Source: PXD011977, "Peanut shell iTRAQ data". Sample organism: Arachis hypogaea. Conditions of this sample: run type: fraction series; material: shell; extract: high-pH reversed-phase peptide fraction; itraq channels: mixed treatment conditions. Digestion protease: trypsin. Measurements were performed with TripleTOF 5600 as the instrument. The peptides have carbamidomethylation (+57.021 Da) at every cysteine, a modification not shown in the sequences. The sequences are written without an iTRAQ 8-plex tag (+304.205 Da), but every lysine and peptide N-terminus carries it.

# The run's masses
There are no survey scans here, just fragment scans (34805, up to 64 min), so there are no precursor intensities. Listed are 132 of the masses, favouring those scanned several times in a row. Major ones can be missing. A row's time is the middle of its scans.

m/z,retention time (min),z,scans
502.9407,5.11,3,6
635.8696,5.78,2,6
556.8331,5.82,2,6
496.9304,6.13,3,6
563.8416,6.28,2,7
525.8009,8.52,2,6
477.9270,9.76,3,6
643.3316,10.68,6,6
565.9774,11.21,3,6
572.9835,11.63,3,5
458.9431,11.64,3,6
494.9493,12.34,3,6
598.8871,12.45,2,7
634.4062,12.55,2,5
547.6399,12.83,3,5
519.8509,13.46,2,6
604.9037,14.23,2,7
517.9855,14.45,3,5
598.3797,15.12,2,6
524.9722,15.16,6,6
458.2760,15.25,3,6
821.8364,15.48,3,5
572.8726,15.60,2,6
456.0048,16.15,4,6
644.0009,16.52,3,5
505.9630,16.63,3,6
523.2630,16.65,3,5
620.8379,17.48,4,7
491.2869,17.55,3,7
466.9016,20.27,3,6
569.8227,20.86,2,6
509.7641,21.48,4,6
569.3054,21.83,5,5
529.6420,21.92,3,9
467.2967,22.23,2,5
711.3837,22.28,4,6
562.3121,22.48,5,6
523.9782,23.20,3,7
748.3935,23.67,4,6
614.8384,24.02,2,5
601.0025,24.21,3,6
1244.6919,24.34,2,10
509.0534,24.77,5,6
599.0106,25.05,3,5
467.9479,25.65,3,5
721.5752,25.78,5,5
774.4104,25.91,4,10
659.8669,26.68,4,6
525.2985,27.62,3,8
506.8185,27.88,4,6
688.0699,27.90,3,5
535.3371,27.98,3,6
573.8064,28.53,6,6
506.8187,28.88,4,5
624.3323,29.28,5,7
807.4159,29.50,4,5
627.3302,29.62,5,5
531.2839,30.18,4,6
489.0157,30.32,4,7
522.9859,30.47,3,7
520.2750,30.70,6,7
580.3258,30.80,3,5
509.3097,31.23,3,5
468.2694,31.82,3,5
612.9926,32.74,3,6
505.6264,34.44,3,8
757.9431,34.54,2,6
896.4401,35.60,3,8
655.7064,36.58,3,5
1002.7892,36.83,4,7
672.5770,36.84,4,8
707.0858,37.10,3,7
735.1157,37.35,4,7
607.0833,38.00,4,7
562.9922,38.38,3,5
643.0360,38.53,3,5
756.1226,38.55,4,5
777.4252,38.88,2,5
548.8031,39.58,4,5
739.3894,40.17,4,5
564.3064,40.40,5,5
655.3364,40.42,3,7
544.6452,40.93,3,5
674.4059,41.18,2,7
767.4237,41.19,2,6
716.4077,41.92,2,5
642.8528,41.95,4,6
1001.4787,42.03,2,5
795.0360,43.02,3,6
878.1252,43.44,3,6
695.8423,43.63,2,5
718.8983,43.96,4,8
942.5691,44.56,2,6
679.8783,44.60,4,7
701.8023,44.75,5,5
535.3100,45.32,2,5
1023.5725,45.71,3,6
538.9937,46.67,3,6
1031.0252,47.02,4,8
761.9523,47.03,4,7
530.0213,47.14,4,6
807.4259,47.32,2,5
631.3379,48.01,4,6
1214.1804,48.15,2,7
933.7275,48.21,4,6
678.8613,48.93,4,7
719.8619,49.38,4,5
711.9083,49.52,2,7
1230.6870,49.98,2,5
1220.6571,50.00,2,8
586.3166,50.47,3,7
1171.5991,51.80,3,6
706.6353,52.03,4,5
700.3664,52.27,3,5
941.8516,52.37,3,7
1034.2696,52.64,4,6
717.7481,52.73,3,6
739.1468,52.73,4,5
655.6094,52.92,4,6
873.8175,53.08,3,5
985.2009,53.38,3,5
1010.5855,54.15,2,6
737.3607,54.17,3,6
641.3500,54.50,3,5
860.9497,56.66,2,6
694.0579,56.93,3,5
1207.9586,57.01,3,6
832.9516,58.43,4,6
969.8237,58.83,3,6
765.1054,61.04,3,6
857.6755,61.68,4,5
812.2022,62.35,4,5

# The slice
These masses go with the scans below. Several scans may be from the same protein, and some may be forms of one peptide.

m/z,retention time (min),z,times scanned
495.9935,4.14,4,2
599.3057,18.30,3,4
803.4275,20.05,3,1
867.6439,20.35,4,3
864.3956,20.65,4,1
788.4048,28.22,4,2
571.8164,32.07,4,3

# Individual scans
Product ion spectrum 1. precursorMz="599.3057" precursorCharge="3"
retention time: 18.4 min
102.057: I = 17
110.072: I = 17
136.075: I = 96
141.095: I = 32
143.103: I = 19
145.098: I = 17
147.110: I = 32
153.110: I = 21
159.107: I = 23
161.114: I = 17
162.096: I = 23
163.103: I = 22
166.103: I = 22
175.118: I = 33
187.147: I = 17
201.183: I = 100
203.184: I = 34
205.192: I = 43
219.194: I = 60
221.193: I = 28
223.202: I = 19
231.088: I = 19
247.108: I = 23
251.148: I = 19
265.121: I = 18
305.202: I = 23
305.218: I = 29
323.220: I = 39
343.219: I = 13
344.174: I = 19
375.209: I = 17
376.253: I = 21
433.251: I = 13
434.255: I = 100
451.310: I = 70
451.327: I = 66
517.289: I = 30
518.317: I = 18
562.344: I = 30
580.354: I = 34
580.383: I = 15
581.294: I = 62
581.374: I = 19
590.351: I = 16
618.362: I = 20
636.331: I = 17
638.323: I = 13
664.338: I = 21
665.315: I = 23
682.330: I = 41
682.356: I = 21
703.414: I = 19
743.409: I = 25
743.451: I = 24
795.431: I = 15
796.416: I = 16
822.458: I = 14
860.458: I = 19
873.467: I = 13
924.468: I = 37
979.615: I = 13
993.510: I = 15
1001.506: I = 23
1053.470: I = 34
Suggested sequence: EM[Oxidation]TLEEYEK
Estimated confidence: 0.99
Competing matches: -
Annotated peaks: [(434.26, "b1"), (136.08, "Y immonium"), (451.31, "y1"), (581.29, "b2"), (682.33, "b3"), (924.47, "b5"), (580.35, "y2"), (517.29, "b2-64"), (562.34, "y2-18"), (743.41, "y3"), (1001.51, "y5"), (664.34, "b3-18"), (795.43, "b4")]

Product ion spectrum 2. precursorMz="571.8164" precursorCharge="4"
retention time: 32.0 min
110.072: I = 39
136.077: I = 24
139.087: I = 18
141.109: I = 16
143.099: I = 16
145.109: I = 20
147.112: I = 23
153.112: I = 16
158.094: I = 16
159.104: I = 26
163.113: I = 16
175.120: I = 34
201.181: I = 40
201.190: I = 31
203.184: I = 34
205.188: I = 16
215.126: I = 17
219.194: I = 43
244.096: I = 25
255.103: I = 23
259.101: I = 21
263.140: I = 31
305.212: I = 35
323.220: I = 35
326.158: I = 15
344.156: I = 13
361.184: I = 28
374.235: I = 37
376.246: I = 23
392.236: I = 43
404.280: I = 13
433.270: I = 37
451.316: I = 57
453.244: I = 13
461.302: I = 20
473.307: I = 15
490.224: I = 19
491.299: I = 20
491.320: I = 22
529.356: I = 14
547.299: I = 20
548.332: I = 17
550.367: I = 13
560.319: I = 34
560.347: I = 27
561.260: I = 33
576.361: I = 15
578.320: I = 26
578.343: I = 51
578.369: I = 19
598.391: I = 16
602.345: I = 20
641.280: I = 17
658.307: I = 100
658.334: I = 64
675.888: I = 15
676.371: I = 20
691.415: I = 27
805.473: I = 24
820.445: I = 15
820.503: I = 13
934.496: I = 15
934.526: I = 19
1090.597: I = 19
Suggested sequence: SVSINEFLKPAEGER
Estimated confidence: 0.99
Competing matches: -
Annotated peaks: [(658.31, "y6"), (578.34, "b3"), (305.21, "cleaved tag"), (175.12, "y1"), (561.26, "y5"), (361.18, "y3"), (805.47, "b5"), (491.32, "b2"), (602.35, "y8(2+)"), (1090.60, "y7"), (490.22, "y4"), (934.53, "b6"), (641.28, "y6-17"), (158.09, "y1-17"), (473.31, "b2-18"), (675.89, "y9(2+)"), (344.16, "y3-17")]

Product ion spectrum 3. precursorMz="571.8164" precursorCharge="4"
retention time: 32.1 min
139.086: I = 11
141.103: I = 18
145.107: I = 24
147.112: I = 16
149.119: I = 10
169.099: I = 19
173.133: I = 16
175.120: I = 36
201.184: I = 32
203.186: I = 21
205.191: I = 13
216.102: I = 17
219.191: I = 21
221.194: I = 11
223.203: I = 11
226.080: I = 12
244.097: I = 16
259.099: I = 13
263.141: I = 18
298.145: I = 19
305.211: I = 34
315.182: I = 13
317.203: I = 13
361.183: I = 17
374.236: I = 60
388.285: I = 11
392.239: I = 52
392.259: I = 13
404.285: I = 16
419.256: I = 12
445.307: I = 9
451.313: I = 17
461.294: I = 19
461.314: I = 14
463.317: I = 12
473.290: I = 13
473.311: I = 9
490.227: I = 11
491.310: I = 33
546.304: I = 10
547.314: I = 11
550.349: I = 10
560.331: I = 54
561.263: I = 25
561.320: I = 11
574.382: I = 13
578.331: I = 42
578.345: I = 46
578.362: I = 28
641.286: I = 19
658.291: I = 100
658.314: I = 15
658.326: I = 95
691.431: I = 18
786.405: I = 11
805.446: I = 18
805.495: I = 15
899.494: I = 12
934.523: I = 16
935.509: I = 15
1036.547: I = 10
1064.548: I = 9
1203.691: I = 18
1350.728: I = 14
The same precursor as scan 2 and at about the same time. The peaks in common include that scan's b2, b3, b6, y1, y3, y4, y5 and y6.
Suggested sequence: SVSINEFLKPAEGER
Estimated confidence: 0.99
Competing matches: -
Annotated peaks: [(560.33, "b3-18"), (392.24, "b1"), (578.35, "b3"), (175.12, "y1"), (305.21, "cleaved tag"), (491.31, "b2"), (561.26, "y5"), (641.29, "y6-17"), (691.43, "b4"), (1203.69, "y8"), (361.18, "y3"), (934.52, "b6"), (658.31, "y6"), (463.32, "a2"), (490.23, "y4"), (550.35, "a3"), (1064.55, "b7-17"), (473.31, "b2-18")]

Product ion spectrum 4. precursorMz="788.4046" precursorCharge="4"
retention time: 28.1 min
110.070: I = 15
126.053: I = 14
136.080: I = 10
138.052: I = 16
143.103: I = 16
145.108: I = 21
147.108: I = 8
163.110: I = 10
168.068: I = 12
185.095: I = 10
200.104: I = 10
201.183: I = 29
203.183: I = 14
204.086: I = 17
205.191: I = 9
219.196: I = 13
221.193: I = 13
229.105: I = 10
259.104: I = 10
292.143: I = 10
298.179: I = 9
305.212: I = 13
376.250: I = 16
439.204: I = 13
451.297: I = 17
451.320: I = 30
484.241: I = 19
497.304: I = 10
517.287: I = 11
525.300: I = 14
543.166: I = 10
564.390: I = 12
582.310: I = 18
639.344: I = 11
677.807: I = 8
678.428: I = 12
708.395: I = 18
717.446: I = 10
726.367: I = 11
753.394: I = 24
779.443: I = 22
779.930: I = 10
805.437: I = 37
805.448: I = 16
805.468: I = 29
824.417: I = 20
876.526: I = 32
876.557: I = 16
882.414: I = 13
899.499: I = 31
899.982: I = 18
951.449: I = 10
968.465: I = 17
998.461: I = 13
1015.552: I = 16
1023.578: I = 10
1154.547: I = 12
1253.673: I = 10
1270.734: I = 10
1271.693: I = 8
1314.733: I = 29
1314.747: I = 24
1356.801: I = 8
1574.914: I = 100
Suggested sequence: GYGGNAGSN[Deamidated]AQAPSIADPGHFPTLGGK
Estimated confidence: 0.65
Competing matches: GYGGNAGSNAQAPSIADPGHFPTLGGK at M+1 (0.25)
The extra dalton could be deamidation or an isotope peak.
Annotated peaks (top candidate): [(899.50, "y15(2+)"), (451.32, "y1"), (753.39, "b5"), (1314.75, "y10"), (824.42, "b6"), (484.24, "int PSIAD"), (582.31, "b3"), (968.47, "b8"), (876.56, "y6"), (110.07, "H immonium"), (525.30, "b2"), (305.21, "cleaved tag"), (1154.55, "b10"), (639.34, "b4"), (951.45, "b8-17"), (497.30, "a2"), (292.14, "int PGH"), (298.18, "int PSI")]

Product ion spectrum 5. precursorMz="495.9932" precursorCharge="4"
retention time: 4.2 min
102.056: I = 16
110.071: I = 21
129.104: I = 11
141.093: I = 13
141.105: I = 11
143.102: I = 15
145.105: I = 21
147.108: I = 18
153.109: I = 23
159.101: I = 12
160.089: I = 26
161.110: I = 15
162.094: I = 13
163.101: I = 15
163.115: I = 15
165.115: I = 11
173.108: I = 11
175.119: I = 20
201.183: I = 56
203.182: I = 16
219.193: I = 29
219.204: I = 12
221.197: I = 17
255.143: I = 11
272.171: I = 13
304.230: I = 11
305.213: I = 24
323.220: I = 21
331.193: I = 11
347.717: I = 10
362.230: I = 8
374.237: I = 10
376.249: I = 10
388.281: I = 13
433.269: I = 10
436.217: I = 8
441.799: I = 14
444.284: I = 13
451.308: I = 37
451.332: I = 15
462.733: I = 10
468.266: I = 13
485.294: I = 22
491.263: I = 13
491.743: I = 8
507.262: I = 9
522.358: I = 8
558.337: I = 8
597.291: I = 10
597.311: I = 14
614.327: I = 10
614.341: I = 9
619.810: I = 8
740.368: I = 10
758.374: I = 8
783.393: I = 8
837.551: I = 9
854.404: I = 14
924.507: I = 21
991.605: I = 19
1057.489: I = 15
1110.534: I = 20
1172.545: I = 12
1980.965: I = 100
Suggested sequence: RGGFSN[Deamidated]GEAGEEGRPR
Estimated confidence: 0.95
Competing matches: -
Annotated peaks: [(305.21, "cleaved tag"), (485.29, "y4"), (175.12, "y1"), (1110.53, "b8"), (102.06, "E immonium"), (1057.49, "y10"), (597.31, "y5-17"), (854.40, "y8-17"), (468.27, "y4-17"), (272.17, "y2"), (491.26, "b7(2+)"), (1172.55, "y11"), (255.14, "y2-17"), (614.34, "y5"), (436.22, "y8(2+)"), (491.74, "p-17(4+)"), (558.34, "b3-17"), (619.81, "b10(2+)")]

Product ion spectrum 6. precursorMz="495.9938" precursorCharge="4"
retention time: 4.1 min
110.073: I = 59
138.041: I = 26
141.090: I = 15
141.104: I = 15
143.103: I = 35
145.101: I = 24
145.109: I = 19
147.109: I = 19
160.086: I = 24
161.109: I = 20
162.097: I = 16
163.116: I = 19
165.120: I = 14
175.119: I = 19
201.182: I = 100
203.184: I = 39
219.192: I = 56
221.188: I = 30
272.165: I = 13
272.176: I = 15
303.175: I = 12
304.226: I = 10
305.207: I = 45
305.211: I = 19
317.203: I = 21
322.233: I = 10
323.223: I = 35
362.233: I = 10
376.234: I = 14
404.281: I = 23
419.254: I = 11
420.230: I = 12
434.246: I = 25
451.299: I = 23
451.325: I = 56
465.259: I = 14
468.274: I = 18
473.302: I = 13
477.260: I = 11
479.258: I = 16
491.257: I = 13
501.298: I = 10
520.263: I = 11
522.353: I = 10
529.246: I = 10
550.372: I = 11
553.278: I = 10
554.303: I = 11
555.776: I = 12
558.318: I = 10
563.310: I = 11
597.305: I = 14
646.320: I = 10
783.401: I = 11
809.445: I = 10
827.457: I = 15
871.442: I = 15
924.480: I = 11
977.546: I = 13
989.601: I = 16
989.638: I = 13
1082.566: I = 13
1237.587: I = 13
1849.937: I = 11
Suggested sequence: RGGFSN[Deamidated]GEAGEEGRPR
Estimated confidence: 0.40
Competing matches: -
Annotated peaks: [(175.12, "y1"), (305.21, "cleaved tag"), (468.27, "y4-17"), (272.18, "y2"), (871.44, "y8"), (597.31, "y5-17"), (491.26, "b7(2+)"), (555.78, "b8(2+)"), (924.48, "b6"), (529.25, "y10(2+)"), (809.45, "b5")]

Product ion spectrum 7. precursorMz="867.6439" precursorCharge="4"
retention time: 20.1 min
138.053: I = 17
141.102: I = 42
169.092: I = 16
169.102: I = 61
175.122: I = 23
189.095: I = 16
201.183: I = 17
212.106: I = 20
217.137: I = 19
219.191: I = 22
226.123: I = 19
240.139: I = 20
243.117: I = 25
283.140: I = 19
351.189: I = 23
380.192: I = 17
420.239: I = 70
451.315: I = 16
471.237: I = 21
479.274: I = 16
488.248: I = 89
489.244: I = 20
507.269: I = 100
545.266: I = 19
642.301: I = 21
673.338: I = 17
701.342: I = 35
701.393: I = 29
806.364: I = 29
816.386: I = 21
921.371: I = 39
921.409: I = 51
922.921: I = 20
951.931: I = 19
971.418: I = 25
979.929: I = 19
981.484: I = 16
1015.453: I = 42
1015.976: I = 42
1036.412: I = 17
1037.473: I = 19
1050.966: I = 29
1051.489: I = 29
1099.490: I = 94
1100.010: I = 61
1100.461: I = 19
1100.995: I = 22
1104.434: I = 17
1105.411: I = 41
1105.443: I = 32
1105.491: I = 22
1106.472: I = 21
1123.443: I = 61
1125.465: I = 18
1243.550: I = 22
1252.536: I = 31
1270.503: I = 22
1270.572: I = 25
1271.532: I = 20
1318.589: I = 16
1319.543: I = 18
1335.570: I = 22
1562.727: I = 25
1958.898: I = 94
Suggested sequence: DSPSDDNSFPAAGGPAN[Deamidated]QVAFEGDDGRPSER
Estimated confidence: 0.65
Competing matches: DSPSDDNSFPAAGGPANQ[Deamidated]VAFEGDDGRPSER (0.10)
The fragments leave the site open.
Annotated peaks (top candidate): [(507.27, "b2"), (1099.49, "y10-18"), (488.25, "y4"), (420.24, "b1"), (1100.01, "y22(2+)"), (921.41, "b6"), (1015.98, "y20(2+)"), (1105.44, "b8-17"), (1252.54, "b9-17"), (1051.49, "y21(2+)"), (971.42, "y9-17"), (1562.73, "y14"), (351.19, "y6(2+)"), (175.12, "y1"), (1335.57, "y12"), (816.39, "y7"), (212.11, "int GGP"), (951.93, "y18(2+)"), (1100.46, "y10-17"), (283.14, "int AGGP"), (673.34, "b4-18"), (1318.59, "y12-17"), (479.27, "a2")]

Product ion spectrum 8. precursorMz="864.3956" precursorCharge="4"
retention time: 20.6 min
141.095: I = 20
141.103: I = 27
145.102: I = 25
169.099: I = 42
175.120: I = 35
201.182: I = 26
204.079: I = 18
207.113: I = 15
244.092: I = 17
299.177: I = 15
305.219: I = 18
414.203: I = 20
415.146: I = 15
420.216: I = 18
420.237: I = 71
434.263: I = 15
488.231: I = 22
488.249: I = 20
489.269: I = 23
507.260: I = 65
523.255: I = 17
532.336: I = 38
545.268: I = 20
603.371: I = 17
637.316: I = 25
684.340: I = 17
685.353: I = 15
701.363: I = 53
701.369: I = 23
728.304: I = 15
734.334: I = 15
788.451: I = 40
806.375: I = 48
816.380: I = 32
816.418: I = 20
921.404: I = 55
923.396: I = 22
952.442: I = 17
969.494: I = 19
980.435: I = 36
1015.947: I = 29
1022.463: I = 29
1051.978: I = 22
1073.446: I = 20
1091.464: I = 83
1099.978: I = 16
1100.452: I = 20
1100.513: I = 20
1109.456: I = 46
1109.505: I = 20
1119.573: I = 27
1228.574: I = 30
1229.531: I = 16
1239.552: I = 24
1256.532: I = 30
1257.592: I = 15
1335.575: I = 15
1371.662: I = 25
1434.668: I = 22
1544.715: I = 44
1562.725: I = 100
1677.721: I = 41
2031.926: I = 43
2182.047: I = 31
Suggested sequence: DSPSDDTSFPAAGGPAN[Deamidated]QVAFEGDDGRPSER
Estimated confidence: 0.55
Competing matches: DSPSDDTSFPAAGGPANQ[Deamidated]VAFEGDDGRPSER (0.10); DSPSDDTSFPAAGGPANQVAFEGDDGRPSER at M+1 (0.10)
Annotated peaks (top candidate): [(1562.73, "y14"), (1091.46, "b8-18"), (420.24, "b1"), (921.40, "b6"), (806.38, "b5"), (1544.72, "y14-18"), (1677.72, "y15"), (980.44, "y19(2+)"), (175.12, "y1"), (1022.46, "b7"), (1015.95, "y20(2+)"), (701.37, "y6"), (489.27, "b2-18"), (1434.67, "y13"), (1100.45, "y10-17"), (488.25, "y4"), (1109.51, "b8"), (684.34, "y6-17"), (1335.58, "y12"), (415.15, "int PSDD")]

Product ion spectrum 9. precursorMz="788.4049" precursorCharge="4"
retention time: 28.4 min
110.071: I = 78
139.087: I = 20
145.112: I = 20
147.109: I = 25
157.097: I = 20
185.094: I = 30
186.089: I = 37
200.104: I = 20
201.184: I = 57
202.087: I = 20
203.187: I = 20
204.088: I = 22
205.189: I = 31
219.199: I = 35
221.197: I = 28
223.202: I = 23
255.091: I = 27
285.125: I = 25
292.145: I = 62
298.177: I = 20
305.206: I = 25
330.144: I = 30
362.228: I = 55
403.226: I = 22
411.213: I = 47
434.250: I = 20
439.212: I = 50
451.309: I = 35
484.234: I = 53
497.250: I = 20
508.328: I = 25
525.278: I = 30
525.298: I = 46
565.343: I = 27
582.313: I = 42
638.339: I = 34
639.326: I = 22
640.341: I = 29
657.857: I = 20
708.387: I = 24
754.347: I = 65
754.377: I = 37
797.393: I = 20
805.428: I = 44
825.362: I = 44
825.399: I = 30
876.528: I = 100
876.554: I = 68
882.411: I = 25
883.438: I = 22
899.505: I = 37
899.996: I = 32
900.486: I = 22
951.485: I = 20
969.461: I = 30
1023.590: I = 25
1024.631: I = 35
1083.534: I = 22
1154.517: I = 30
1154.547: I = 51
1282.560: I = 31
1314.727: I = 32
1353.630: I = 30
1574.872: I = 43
Suggested sequence: GYGGN[Deamidated]AGSNAQAPSIADPGHFPTLGGK
Estimated confidence: 0.90
Competing matches: -
Annotated peaks: [(110.07, "H immonium"), (876.55, "y6"), (362.23, "b1"), (1154.55, "b10"), (439.21, "int PGHF"), (525.30, "b2"), (582.31, "b3"), (754.38, "b5"), (899.51, "y15(2+)"), (1314.73, "y10"), (825.40, "b6"), (1353.63, "b12"), (969.46, "b8"), (882.41, "b7"), (298.18, "int PSI")]

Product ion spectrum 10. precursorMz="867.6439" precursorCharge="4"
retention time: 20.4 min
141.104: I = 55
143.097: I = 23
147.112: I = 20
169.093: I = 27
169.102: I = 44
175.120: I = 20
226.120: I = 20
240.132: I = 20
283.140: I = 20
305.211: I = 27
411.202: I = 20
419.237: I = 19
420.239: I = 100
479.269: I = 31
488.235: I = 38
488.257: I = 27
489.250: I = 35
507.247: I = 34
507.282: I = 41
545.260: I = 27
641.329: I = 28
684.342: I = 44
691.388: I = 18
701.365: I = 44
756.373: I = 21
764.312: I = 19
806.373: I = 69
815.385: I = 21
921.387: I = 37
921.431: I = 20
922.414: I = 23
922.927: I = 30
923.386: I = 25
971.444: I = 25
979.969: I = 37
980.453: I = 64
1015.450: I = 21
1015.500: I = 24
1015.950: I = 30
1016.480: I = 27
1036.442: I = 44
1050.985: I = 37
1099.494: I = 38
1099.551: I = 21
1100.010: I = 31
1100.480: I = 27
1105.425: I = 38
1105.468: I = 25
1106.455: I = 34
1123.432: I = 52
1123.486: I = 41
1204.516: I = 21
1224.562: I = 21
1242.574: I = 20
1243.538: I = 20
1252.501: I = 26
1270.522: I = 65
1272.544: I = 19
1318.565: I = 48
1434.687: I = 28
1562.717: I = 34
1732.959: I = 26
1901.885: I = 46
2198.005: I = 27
Suggested sequence: DSPSDDN[Deamidated]SFPAAGGPANQVAFEGDDGRPSER
Estimated confidence: 0.90
Competing matches: -
Annotated peaks: [(420.24, "b1"), (806.37, "b5"), (1270.52, "b9"), (1318.57, "y12-17"), (1901.89, "y18"), (701.37, "y6"), (1036.44, "b7"), (684.34, "y6-17"), (1123.49, "b8"), (1099.49, "y22(2+)"), (979.97, "y19(2+)"), (1050.99, "y21(2+)"), (1106.46, "b8-17"), (1562.72, "y14"), (479.27, "a2"), (922.93, "y17(2+)"), (1015.95, "y20(2+) 13C"), (1434.69, "y13"), (305.21, "cleaved tag"), (1100.48, "y10-17"), (2198.01, "y22"), (1105.47, "b8-18"), (971.44, "y19-17(2+)"), (1015.45, "y20(2+)"), (240.13, "int PAA"), (175.12, "y1"), (226.12, "int GPA"), (283.14, "int PAN")]

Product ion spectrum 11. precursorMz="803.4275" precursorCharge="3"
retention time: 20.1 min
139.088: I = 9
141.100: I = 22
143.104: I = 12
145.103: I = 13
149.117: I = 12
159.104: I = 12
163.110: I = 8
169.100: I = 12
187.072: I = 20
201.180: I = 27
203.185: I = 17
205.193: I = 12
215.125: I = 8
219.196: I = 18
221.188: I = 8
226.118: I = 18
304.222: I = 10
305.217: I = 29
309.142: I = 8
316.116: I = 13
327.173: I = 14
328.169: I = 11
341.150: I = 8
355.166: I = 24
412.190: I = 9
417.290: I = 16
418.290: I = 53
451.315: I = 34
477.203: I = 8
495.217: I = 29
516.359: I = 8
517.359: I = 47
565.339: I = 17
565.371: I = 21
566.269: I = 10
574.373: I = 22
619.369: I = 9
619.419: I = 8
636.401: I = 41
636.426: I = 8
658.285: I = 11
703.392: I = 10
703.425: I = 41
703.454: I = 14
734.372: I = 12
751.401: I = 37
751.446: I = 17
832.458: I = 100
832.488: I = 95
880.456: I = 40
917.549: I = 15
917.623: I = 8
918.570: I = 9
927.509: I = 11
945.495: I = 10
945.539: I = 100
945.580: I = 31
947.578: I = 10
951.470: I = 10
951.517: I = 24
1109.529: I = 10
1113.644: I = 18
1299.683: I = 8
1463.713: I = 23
Suggested sequence: IVGEEIPAGEGTAEDANK
Estimated confidence: 0.99
Competing matches: -
Annotated peaks: [(832.46, "b5"), (945.54, "b6"), (418.29, "b1"), (517.36, "b2"), (703.43, "b4"), (636.40, "y3"), (880.46, "y5"), (451.32, "y1"), (951.52, "y6"), (1463.71, "y12"), (574.37, "b3"), (565.37, "y2"), (226.12, "int PAG"), (1113.64, "b8"), (917.55, "a6"), (619.37, "y3-17"), (1299.68, "b10")]

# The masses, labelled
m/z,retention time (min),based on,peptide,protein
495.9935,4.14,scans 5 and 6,RGGFSN[Deamidated]GEAGEEGRPR,Hyaluronan/mRNA-binding protein domain-containing protein (A0A444XDN9)
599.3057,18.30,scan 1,EM[Oxidation]TLEEYEK,Hyaluronan/mRNA-binding protein domain-containing protein (A0A444XDN9)
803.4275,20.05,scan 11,IVGEEIPAGEGTAEDANK,a variant or close relative of Hyaluronan/mRNA-binding protein domain-containing protein (A0A444XDN9)
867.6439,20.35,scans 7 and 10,DSPSDDN[Deamidated]SFPAAGGPANQVAFEGDDGRPSER,a variant or close relative of Hyaluronan/mRNA-binding protein domain-containing protein (A0A444XDN9)
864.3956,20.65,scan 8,DSPSDDTSFPAAGGPAN[Deamidated]QVAFEGDDGRPSER (uncertain),"Hyaluronan/mRNA-binding protein domain-containing protein (A0A444XDN9), if the peptide is right"
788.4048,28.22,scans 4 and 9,GYGGN[Deamidated]AGSNAQAPSIADPGHFPTLGGK,a variant or close relative of Hyaluronan/mRNA-binding protein domain-containing protein (A0A444XDN9)
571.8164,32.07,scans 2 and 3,SVSINEFLKPAEGER,Hyaluronan/mRNA-binding protein domain-containing protein (A0A444XDN9)

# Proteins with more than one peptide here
- Scans 1, 2, 3, 4, 5, 9, 10 and 11: 6 peptides of Hyaluronan/mRNA-binding protein domain-containing protein (Ahy_B09g095376, A0A444XDN9) or of its close relatives. Scans 6, 7 and 8 may belong here too.